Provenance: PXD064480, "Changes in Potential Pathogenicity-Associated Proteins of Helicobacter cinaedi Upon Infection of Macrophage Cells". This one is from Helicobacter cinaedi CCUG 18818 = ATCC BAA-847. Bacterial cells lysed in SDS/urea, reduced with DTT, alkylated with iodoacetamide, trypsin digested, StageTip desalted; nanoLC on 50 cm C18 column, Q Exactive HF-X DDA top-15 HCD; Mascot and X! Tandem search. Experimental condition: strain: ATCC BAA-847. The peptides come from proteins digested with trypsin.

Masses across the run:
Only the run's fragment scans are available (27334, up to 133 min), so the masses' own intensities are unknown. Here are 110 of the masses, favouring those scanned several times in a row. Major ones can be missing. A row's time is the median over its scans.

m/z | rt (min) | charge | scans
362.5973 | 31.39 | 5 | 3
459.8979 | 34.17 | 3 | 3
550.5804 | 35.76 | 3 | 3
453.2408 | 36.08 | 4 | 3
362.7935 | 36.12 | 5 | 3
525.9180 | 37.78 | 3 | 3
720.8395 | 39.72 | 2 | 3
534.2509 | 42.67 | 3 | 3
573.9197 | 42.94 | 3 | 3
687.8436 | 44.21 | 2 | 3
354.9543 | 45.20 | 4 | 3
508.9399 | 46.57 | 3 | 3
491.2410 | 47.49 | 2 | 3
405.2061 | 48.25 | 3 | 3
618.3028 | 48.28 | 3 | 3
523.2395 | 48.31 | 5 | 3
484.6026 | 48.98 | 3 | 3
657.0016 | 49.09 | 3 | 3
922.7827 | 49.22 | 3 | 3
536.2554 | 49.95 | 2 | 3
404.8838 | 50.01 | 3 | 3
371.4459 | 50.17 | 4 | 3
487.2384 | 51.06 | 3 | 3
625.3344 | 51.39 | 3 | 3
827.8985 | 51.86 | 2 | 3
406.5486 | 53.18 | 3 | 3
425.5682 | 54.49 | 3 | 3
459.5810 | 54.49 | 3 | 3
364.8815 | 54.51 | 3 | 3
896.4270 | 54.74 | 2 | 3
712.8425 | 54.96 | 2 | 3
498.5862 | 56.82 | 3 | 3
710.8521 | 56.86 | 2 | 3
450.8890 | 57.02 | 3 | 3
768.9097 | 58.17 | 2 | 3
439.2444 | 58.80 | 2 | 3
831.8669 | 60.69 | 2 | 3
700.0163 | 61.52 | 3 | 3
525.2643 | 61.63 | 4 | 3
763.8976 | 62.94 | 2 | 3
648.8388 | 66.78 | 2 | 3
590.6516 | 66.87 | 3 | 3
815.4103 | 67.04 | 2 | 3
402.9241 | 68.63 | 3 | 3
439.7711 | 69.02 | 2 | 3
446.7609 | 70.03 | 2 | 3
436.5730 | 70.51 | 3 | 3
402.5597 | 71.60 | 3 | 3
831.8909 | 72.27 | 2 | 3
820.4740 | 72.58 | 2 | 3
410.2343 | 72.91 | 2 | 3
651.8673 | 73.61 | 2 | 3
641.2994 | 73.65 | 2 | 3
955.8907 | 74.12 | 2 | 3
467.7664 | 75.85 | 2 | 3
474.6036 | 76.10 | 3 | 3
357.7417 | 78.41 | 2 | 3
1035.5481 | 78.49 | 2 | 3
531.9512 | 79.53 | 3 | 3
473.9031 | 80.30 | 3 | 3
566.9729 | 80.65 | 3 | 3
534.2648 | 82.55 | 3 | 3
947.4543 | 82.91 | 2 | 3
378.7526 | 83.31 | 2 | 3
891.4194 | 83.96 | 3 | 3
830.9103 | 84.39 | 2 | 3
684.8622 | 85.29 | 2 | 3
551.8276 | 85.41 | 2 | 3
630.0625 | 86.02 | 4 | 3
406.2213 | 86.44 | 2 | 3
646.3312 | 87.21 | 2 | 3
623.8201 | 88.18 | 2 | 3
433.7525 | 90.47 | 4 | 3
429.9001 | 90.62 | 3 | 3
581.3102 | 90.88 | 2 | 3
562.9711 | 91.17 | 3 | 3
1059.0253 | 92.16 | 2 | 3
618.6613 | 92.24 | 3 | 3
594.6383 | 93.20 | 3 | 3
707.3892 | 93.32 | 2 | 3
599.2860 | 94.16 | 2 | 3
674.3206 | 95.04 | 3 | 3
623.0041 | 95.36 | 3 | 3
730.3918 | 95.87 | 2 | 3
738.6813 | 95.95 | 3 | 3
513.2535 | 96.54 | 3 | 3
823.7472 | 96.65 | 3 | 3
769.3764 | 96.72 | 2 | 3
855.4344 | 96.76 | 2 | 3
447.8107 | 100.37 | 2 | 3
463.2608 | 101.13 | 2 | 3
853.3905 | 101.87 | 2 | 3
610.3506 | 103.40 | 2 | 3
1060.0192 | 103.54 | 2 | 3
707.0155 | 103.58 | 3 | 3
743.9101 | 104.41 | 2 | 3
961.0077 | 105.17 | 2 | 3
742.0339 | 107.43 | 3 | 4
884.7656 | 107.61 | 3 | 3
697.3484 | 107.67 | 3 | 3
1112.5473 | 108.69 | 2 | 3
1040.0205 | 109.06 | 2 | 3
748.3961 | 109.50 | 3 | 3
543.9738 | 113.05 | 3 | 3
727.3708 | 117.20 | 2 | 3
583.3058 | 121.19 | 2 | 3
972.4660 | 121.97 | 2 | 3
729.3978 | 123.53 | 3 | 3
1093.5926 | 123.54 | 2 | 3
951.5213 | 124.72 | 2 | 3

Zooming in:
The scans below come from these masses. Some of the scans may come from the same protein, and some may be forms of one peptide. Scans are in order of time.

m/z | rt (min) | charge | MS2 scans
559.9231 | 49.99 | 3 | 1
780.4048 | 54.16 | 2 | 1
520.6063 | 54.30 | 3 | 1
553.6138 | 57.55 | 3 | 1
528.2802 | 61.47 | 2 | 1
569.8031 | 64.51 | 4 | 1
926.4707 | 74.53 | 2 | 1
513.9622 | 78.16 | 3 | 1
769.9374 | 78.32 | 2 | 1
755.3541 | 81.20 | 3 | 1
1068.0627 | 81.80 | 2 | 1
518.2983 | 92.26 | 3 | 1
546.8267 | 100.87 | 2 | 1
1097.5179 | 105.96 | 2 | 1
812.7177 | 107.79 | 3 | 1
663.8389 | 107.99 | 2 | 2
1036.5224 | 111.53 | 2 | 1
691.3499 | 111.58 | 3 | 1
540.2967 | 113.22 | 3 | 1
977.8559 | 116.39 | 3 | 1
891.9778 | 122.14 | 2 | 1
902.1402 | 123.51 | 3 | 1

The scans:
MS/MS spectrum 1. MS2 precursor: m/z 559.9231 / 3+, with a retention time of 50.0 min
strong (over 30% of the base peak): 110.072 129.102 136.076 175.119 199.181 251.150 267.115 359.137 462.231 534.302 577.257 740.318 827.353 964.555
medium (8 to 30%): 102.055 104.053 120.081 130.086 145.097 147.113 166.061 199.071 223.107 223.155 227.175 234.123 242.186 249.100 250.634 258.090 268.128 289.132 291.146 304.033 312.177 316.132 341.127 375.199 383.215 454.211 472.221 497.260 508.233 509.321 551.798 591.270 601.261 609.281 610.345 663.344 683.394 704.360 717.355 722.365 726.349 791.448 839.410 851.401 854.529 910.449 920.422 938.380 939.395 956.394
What each peak is:
y1 175.119
y3 375.199
y4 462.231
y5 577.257
y5(2+) 289.132
y6 740.318
y7 827.353
y8 956.394
b2 251.150
b4 508.233
b5 609.281
b6 722.365
b7 851.401
y4-NH3(2+) 223.107
y8-H2O 938.380
b5-H2O 591.270
b6-H2O 704.360
b8-H2O 920.422
a2 223.155
int PC(+57.02) 258.090
int PC(+57.02)T-H2O 341.127
int PC(+57.02)T 359.137
int PC(+57.02)TI 472.221
int PC(+57.02)TIE 601.261
Imm-E 102.055
Imm-H 110.072
Imm-Y 136.076
Best match: IHPC(+57.02)TIESYDSAER
Probability: 99%

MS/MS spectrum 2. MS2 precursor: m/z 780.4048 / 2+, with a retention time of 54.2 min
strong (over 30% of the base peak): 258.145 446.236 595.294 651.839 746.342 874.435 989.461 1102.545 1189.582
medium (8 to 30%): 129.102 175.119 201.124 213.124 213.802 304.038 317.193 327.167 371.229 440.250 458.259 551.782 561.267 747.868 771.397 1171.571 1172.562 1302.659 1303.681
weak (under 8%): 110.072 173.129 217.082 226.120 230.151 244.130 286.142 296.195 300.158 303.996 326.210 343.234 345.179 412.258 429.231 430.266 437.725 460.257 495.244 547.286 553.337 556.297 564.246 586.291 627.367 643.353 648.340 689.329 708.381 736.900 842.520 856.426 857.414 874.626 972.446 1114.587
What each peak is:
y1 175.119
y3 317.193
y4 446.236
y5 561.267
y6 689.329
y7 746.342
y8 874.435
y8(2+) 437.725
y9 989.461
y9(2+) 495.244
y10 1102.545
y10(2+) 551.782
y11 1189.582
y11(2+) 595.294
y12 1302.659
y12(2+) 651.839
y13(2+) 708.381
y14(2+) 736.900
b3 258.145
b4 371.229
b5 458.259
b11 1114.587
y8-H2O 856.426
y8-NH3 857.414
y9-NH3 972.446
y11-H2O 1171.571
y11-NH3 1172.562
y11-H2O(2+) 586.291
b5-H2O 440.250
b6-H2O 553.337
a3 230.151
a4 343.234
a5 430.266
parent-H2O(2+) 771.397
int LS-CO 173.129
int LS 201.124
int DK 244.130
int LSID 429.231
Best match: SGILSIDKGQDEAAR
Probability: 99%

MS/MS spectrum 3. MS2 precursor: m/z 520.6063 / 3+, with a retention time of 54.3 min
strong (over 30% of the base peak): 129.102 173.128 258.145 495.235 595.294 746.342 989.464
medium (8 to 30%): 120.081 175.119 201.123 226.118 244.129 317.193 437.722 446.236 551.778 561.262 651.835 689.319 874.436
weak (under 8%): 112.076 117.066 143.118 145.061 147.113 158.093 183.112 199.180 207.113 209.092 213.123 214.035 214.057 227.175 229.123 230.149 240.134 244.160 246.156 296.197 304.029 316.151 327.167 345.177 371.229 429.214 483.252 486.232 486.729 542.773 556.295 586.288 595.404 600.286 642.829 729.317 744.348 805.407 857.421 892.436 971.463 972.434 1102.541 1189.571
The same neutral mass as scan 2, in a different charge state and at about the same time. Recurring here: that scan's y8(2+), y9, y9(2+), y10, y10(2+), y11, y11(2+) and y12(2+).
What each peak is:
y1 175.119
y2 246.156
y3 317.193
y4 446.236
y5 561.262
y6 689.319
y7 746.342
y8 874.436
y8(2+) 437.722
y9 989.464
y9(2+) 495.235
y10 1102.541
y10(2+) 551.778
y11 1189.571
y11(2+) 595.294
y12(2+) 651.835
b2 145.061
b3 258.145
b4 371.229
y1-NH3 158.093
y7-NH3 729.317
y9-NH3 972.434
y9-H2O(2+) 486.232
y10-H2O(2+) 542.773
y11-H2O(2+) 586.288
y12-H2O(2+) 642.829
b3-H2O 240.134
a2 117.066
a3 230.149
int LS-CO 173.128
int LS-H2O 183.112
int IL-CO 199.180
int LS 201.123
int IL 227.175
int DK 244.129
int SID 316.151
Best match: SGILSIDKGQDEAAR
Probability: 99%

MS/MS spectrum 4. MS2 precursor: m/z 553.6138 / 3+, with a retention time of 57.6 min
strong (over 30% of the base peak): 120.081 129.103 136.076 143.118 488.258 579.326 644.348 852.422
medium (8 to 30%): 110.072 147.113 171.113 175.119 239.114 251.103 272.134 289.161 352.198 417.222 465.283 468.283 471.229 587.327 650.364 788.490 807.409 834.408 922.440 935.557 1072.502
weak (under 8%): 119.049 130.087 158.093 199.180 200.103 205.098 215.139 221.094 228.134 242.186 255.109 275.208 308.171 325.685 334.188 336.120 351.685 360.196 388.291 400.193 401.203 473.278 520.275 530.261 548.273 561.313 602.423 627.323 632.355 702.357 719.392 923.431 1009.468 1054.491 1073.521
What each peak is:
y1 175.119
y2 289.161
y3 417.222
y4 488.258
y5 587.327
y6 644.348
y7 807.409
y8 922.440
y9 1009.468
b2 239.114
b3 352.198
b4 465.283
b5 579.326
b6 650.364
b6(2+) 325.685
b8 852.422
b10 1072.502
y1-NH3 158.093
y2-NH3 272.134
y3-NH3 400.193
y4-NH3 471.229
y6-NH3 627.323
y13-NH3(2+) 702.357
b3-H2O 334.188
b5-H2O 561.313
b6-H2O 632.355
b7-H2O(2+) 360.196
b8-H2O 834.408
b10-H2O 1054.491
int AQ 200.103
int TI 215.139
int YG 221.094
int LN 228.134
int DYG 336.120
Imm-H 110.072
Imm-Y 136.076
Best match: HTILNASDYGVAQNR
Probability: 99%
Looks chimeric with: AVFGETIIKK (2+), giving y1 147.113, b2 171.113, y2 275.208, y3 388.291, y5 602.423, y7 788.490, y8 935.557

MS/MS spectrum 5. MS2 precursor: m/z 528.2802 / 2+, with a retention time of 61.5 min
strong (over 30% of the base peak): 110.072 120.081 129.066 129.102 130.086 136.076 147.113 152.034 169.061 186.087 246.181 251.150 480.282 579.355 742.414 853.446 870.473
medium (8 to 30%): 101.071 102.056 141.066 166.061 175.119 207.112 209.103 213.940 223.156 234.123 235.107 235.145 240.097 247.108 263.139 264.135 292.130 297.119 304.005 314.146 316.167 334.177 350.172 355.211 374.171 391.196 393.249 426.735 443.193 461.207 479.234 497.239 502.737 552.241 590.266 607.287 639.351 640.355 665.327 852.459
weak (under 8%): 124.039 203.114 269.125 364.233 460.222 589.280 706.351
What each peak is:
y1 147.113
y2 246.181
y3 393.249
y4 480.282
y5 579.355
y6 742.414
y7 870.473
b2 186.087
b3 314.146
y1-H2O 129.102
y1-NH3 130.086
y7-H2O 852.459
y7-NH3 853.446
y7-H2O(2+) 426.735
b2-NH3 169.061
b3-NH3 297.119
int SF-CO 207.112
int SF 235.107
int YV-CO 235.145
int YV 263.139
int QY-CO 264.135
int QY 292.130
int VSF-H2O 316.167
int VSF 334.177
int YVS 350.172
int QYV 391.196
int YVSF 497.239
Imm-Q 101.071
Imm-F 120.081
Imm-Y 136.076
Best match: GQQYVSFVK
Probability: 99%

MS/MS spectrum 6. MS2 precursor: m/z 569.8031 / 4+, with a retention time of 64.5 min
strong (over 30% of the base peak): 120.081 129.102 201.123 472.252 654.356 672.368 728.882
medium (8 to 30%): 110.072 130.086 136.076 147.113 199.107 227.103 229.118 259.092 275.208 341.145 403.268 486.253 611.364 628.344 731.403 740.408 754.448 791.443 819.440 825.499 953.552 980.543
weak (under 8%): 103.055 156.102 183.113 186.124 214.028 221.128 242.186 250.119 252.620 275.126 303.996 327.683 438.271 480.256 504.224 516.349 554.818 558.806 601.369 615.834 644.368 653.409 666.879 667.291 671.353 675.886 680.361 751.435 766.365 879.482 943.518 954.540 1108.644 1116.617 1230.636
What each peak is: no ion series assigned
Best match: not identified

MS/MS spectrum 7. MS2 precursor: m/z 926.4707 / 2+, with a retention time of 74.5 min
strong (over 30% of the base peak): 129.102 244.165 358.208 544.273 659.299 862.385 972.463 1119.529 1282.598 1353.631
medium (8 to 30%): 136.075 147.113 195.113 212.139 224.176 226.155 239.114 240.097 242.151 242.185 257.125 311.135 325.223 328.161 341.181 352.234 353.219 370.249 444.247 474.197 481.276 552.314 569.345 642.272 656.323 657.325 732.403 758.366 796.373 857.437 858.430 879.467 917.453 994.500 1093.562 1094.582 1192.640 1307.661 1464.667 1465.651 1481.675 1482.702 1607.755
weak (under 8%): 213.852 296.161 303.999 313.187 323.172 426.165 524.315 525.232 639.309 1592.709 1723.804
What each peak is: no ion series assigned
Best match: unknown

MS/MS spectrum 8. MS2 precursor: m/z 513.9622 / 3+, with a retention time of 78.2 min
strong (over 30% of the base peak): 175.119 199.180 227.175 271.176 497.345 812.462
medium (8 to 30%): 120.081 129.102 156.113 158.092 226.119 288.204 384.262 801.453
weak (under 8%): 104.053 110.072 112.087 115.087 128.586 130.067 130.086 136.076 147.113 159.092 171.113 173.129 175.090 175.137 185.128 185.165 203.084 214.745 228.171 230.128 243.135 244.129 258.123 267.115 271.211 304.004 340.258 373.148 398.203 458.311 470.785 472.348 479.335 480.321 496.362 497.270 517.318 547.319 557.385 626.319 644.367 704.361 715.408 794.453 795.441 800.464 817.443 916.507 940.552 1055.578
What each peak is:
y1 175.119
y5 547.319
y6 644.367
y7 715.408
y8 812.462
y9 940.552
y9(2+) 470.785
y10 1055.578
b2 227.175
y1-NH3 158.092
y8-H2O 794.453
y8-NH3 795.441
a2 199.180
int LA 185.128
int AW-CO 230.128
int DK 244.129
int AW 258.123
int AWD 373.148
Imm-R-NH3 112.087
Imm-W 159.092
Best match: ILAWDKPAPTITGR with an M+1 precursor
Probability: 99%

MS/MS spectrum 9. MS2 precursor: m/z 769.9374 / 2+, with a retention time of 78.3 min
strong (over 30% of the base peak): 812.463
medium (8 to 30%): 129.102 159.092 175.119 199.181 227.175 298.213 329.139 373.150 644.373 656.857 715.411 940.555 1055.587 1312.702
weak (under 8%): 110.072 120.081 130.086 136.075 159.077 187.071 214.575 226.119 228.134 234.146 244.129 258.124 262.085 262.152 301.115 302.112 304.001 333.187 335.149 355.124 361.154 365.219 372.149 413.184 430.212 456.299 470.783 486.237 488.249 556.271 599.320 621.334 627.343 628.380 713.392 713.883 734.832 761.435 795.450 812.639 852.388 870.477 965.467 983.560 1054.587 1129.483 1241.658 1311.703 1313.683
What each peak is:
y1 175.119
y3 333.187
y6 644.373
y7 715.411
y8 812.463
y9 940.555
y9(2+) 470.783
y10 1055.587
y11 1241.658
y11(2+) 621.334
y12 1312.702
y12(2+) 656.857
y13(2+) 713.392
b2 227.175
b3 298.213
b5 599.320
y6-NH3 627.343
a2 199.181
int TG 159.077
int DK 244.129
int AW 258.124
int WD 302.112
int AWD 373.150
int LAWD 486.237
Imm-W 159.092
Best match: ILAWDKPAPTITGR
Probability: 99%

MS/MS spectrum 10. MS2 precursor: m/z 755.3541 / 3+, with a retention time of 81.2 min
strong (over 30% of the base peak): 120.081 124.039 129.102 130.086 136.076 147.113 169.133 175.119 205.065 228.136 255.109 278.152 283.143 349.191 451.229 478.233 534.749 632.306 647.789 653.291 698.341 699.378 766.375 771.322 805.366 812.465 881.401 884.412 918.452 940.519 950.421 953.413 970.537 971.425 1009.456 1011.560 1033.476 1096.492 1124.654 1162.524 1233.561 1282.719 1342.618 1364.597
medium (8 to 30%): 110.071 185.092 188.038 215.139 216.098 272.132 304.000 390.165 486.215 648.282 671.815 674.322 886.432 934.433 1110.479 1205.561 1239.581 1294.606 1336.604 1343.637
What each peak is:
y1 175.119
y3 451.229
y5 653.291
y6 766.375
y7 881.401
y8 1009.456
y9 1096.492
b6 771.322
b7 884.412
b9(2+) 534.749
a2 283.143
Imm-H 110.071
Imm-F 120.081
Imm-Y 136.076
Best match: FYGEHHISPVSQDISDFER with an M+1 precursor
Probability: 99%

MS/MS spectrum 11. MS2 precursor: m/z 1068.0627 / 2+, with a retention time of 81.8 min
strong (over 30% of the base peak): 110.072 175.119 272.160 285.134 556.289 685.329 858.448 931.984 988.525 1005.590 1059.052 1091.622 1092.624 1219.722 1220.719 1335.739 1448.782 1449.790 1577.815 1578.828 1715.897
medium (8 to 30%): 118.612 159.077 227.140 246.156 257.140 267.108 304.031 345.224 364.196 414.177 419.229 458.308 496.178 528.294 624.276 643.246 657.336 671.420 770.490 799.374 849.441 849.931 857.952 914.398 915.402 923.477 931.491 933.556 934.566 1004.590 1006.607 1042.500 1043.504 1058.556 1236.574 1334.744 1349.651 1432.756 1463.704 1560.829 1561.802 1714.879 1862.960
What each peak is: no ion series assigned
Best match: unassigned
Some peaks fit a peptide that may have been co-isolated: SAIFHENDKSAYVNVLVAR (2+), giving b2 159.077, y1 175.119, y2 246.156, b3 272.160, y3 345.224, b4 419.229, y4 458.308, b5 556.289, y6 671.420, b6 685.329, y7 770.490, b7 799.374, b8 914.398, y8 933.556, y9 1004.590, b9 1042.500, y10 1091.622, y11 1219.722, y12 1334.744, y13 1448.782, y15 1714.879

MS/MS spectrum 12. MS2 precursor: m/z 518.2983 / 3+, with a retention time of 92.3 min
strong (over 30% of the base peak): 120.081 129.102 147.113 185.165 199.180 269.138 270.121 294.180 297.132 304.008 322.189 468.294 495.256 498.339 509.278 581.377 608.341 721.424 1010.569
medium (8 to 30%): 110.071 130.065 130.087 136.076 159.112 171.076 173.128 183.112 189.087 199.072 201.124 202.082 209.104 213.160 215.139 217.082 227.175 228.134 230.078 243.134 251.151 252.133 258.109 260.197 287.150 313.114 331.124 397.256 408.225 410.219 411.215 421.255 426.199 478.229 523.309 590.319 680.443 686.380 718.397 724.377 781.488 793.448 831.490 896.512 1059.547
What each peak is: no ion series assigned
Best match: unknown

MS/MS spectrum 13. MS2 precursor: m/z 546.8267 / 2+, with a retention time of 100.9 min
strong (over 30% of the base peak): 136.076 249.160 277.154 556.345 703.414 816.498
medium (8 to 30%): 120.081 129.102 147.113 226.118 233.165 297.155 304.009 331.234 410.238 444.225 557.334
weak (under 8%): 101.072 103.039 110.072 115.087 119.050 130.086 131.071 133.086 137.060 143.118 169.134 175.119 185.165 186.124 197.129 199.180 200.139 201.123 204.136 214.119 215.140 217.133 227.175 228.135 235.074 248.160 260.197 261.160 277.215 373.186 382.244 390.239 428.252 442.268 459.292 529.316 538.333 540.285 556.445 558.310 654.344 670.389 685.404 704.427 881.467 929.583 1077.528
What each peak is:
y1 147.113
y2 260.197
y3 331.234
y4 459.292
y5 556.345
y6 703.414
y7 816.498
y8 929.583
b2 277.154
b3 390.239
y1-H2O 129.102
y1-NH3 130.086
y4-NH3 442.268
a2 249.160
int II-CO 199.180
int PQ 226.118
int II 227.175
int IF-CO 233.165
int IF 261.160
int PQA 297.155
int FPQ 373.186
int PQAL 410.238
int FPQA 444.225
Imm-Q 101.072
Imm-F 120.081
Imm-Y 136.076
Best match: YIIFPQALK
Probability: 99%

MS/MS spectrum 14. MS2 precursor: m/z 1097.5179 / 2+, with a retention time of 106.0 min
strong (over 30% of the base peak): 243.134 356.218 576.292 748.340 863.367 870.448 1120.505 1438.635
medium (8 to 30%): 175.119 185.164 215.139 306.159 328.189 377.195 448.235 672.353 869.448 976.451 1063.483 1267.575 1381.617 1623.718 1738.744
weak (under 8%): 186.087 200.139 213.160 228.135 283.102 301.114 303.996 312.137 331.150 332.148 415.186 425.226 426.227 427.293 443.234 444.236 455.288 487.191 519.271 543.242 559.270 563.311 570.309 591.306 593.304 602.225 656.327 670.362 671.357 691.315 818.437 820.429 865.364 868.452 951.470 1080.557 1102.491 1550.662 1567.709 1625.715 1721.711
What each peak is: no ion series assigned
Best match: no peptide assigned

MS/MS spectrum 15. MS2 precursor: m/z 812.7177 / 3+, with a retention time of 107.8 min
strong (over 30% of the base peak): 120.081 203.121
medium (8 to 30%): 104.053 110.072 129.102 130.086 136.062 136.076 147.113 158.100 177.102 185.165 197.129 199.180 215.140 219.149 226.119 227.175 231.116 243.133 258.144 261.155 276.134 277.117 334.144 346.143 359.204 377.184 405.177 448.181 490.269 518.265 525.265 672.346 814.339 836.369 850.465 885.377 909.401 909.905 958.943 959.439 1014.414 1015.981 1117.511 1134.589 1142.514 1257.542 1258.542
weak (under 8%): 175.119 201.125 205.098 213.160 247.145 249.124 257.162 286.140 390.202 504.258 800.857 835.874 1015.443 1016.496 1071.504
What each peak is:
y1 147.113
y4 525.265
y6 814.339
y7 885.377
y8 1014.414
y9 1142.514
y10 1257.542
y14(2+) 835.874
y15(2+) 909.401
y16(2+) 958.943
b3 276.134
b4 405.177
b5 518.265
y1-H2O 129.102
y1-NH3 130.086
y2-H2O 257.162
y2-NH3 258.144
a4 377.184
a5 490.269
int FEI 390.202
int FAND 448.181
Imm-F 120.081
Imm-Y 136.076
y14(2+)+i 836.369
y15(2+)+i 909.905
y16(2+)+i 959.439
y10+i 1258.542
Best match: AGFEIVFANDIDKEAC(+57.02)ESYQK with an M+2 precursor
Probability: 98%

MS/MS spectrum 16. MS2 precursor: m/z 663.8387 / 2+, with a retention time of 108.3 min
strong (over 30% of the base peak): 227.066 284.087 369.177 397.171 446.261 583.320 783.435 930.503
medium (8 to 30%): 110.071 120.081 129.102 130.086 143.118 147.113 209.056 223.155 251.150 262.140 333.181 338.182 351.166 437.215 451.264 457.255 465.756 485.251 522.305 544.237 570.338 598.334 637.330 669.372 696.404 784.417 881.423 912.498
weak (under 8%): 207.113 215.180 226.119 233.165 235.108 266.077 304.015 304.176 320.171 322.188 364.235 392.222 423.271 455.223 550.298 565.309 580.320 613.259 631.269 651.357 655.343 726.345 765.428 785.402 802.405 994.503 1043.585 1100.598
What each peak is: no ion series assigned
Best match: unidentified

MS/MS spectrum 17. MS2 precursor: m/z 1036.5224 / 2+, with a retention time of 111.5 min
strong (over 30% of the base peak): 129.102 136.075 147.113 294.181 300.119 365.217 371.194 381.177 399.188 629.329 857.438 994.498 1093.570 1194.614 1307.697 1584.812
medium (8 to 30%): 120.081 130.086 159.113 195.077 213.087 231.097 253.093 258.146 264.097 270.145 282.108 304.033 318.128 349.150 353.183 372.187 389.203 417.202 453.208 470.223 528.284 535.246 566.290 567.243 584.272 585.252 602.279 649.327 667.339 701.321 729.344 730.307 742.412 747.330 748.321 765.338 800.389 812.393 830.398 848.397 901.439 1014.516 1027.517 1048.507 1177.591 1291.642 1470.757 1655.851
What each peak is:
y1 147.113
y2 294.181
y3 365.217
y4 528.284
y5 629.329
y6 742.412
y7 857.438
y8 994.498
y9 1093.570
y10 1194.614
y11 1307.697
y12 1470.757
y13 1584.812
y14 1655.851
b2 231.097
b3 318.128
b4 417.202
b6 602.279
b7 765.338
y1-H2O 129.102
y1-NH3 130.086
y10-NH3 1177.591
b2-H2O 213.087
b3-H2O 300.119
b4-H2O 399.188
b5-H2O 470.223
b6-H2O 584.272
b6-NH3 585.252
b7-H2O 747.330
b7-NH3 748.321
a4 389.203
parent-H2O(2+) 1027.517
int HD 253.093
int SVA 258.146
int ANY 349.150
int SVAN 372.187
int TVHD 453.208
Imm-F 120.081
Imm-Y 136.075
Best match: ETSVANYITVHDLTYAFK
Probability: 99%

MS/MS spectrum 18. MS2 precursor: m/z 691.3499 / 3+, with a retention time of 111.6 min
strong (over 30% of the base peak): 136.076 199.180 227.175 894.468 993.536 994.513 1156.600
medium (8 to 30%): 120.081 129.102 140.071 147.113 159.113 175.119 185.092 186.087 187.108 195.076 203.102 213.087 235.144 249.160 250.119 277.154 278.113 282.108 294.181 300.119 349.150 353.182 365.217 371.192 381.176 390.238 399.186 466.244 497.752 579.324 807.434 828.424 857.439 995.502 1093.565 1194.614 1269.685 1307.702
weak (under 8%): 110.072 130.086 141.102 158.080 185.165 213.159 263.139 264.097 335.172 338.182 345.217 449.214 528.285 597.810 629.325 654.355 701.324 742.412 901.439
Same neutral mass as scan 17, in a different charge state and at about the same time. The peaks in common include scan 17's y3, y4, y5, y6, y7, y9, y10 and y11.
What each peak is:
y1 147.113
y2 294.181
y3 365.217
y4 528.285
y5 629.325
y6 742.412
y7 857.439
y8(2+) 497.752
y9 1093.565
y10 1194.614
y10(2+) 597.810
y11 1307.702
y11(2+) 654.355
y14(2+) 828.424
y1-H2O 129.102
y1-NH3 130.086
y2-NH3 277.154
b2-H2O 213.087
b3-H2O 300.119
b4-H2O 399.186
a2 203.102
int ANY 349.150
Imm-H 110.072
Imm-F 120.081
Imm-Y 136.076
Best match: ETSVANYITVHDLTYAFK
Probability: 99%
Looks chimeric with: ILYVSDIIQYR (2+), giving y1 175.119, b2 227.175, y2 338.182, b3 390.238, y3 466.244, y4 579.324, y6 807.434, y7 894.468, y8 993.536, y9 1156.600, y10 1269.685

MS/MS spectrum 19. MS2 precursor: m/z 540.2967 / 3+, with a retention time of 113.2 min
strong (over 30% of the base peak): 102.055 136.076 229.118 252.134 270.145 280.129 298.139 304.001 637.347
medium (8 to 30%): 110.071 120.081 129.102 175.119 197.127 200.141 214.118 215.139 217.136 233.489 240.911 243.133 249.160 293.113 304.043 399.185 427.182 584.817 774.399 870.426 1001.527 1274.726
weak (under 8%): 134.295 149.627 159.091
What each peak is:
y1 175.119
y5 637.347
y6 774.399
y8 1001.527
a2 249.160
Imm-E 102.055
Imm-H 110.071
Imm-F 120.081
Imm-Y 136.076
Best match: LYELVNIHPFAFR
Probability: 80%

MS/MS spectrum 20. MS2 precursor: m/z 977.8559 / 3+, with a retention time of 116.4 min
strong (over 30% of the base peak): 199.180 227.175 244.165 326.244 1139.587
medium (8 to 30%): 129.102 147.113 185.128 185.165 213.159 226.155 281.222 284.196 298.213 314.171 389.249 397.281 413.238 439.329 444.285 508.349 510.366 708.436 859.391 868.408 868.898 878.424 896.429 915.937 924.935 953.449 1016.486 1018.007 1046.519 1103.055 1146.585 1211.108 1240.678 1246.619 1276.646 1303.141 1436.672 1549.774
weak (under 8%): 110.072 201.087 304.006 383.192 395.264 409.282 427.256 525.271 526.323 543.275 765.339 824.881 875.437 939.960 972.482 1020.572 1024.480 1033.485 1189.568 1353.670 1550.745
What each peak is: no ion series assigned
Best match: none found

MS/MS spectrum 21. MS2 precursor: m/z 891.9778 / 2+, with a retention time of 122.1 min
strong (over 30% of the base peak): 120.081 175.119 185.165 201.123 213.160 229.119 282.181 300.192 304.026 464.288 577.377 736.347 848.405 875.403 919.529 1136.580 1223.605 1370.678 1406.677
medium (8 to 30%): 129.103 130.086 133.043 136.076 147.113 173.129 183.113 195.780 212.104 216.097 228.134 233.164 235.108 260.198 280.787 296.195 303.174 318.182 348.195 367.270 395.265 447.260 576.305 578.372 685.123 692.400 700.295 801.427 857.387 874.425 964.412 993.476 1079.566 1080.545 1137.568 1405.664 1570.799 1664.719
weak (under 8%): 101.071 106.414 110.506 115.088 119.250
What each peak is:
y1 147.113
y2 260.198
y4 464.288
y5 577.377
y6 692.400
y9 919.529
y10 1079.566
y11 1136.580
y12 1223.605
y13 1370.678
y15 1570.799
b2 213.160
b3 300.192
y1-H2O 129.103
y1-NH3 130.086
y4-NH3 447.260
b3-H2O 282.181
b4-H2O 395.265
a2 185.165
int IS-CO 173.129
int IS-H2O 183.113
int IS 201.123
int GGL 228.134
int LD 229.119
int FS 235.108
int LGF 318.182
int SLF 348.195
Imm-F 120.081
Imm-C(cam) 133.043
Best match: VISLFSGC(+57.02)GGLDLGFIK
Probability: 99%

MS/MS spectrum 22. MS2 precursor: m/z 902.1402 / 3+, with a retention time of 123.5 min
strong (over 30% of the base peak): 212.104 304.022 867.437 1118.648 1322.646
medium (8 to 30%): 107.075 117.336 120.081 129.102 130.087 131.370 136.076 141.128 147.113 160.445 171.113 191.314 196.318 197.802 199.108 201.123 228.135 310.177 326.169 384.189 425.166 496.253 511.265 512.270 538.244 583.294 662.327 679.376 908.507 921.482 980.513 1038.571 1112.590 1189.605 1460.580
What each peak is:
y1 147.113
y2 310.177
y3 496.253
y4 583.294
y7 867.437
y8 980.513
y11 1322.646
b2 201.123
b10 1038.571
y1-H2O 129.102
y1-NH3 130.087
b7-H2O 679.376
int NPAT 384.189
int PATLE 512.270
Imm-Y 136.076
Best match: ISINPATLEVLGSSPNMIGNLSWYK
Probability: 90%

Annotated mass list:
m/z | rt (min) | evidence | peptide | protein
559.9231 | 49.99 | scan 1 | IHPC(+57.02)TIESYDSAER | Methyltransferase domain-containing protein (A0AAI8QH80)
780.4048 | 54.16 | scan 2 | SGILSIDKGQDEAAR | Arginine ABC transporter, permease protein ArtQ (A0AAI8MM81)
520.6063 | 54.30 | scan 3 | SGILSIDKGQDEAAR | Arginine ABC transporter, permease protein ArtQ (A0AAI8MM81)
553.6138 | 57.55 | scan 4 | HTILNASDYGVAQNR | DNA (cytosine-5-)-methyltransferase (A0AAI8MPA7)
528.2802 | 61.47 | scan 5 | GQQYVSFVK | Methyltransferase domain-containing protein (A0AAI8QH80)
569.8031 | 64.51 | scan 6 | unassigned | -
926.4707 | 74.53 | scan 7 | unassigned | -
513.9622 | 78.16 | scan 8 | ILAWDKPAPTITGR with an M+1 precursor | DNA (cytosine-5-)-methyltransferase (A0AAI8MPA7)
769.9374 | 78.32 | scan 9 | ILAWDKPAPTITGR | DNA (cytosine-5-)-methyltransferase (A0AAI8MPA7)
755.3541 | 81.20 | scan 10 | FYGEHHISPVSQDISDFER with an M+1 precursor | Methyltransferase domain-containing protein (A0AAI8QH80)
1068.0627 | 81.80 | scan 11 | unassigned | -
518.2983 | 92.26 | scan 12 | unassigned | -
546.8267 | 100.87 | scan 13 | YIIFPQALK | Arginine ABC transporter, permease protein ArtQ (A0AAI8MM81)
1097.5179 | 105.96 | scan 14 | unassigned | -
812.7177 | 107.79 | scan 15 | AGFEIVFANDIDKEAC(+57.02)ESYQK with an M+2 precursor | DNA (cytosine-5-)-methyltransferase (A0AAI8MPA7)
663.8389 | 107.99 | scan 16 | unassigned | -
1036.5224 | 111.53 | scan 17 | ETSVANYITVHDLTYAFK | Arginine ABC transporter, permease protein ArtQ (A0AAI8MM81)
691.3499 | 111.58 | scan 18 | ETSVANYITVHDLTYAFK | Arginine ABC transporter, permease protein ArtQ (A0AAI8MM81)
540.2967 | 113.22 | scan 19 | LYELVNIHPFAFR (uncertain) | Methyltransferase domain-containing protein (A0AAI8QH80), if the peptide is right
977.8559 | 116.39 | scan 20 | unassigned | -
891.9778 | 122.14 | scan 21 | VISLFSGC(+57.02)GGLDLGFIK | DNA (cytosine-5-)-methyltransferase (A0AAI8MPA7)
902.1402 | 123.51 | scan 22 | ISINPATLEVLGSSPNMIGNLSWYK | Methyltransferase domain-containing protein (A0AAI8QH80)

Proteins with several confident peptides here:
- Scans 1, 5, 10 and 22: 4 peptides of Methyltransferase domain-containing protein (HCBAA847_1224, A0AAI8QH80). These scans cover residues 7-25, 99-112, 245-269 and 391-399 of its 406 residues. Scan 19 may belong here too.
- Scans 2, 3, 13, 17 and 18: 3 peptides of Arginine ABC transporter, permease protein ArtQ (HCBAA847_0853, A0AAI8MM81). These scans cover residues 124-138, 150-158 and 174-191 of its 235 residues.
- Scans 4, 8, 9, 15 and 21: 4 peptides of DNA (cytosine-5-)-methyltransferase (HCBAA847_2076, A0AAI8MPA7). These scans cover residues 6-43, 145-159 and 223-236 of its 305 residues.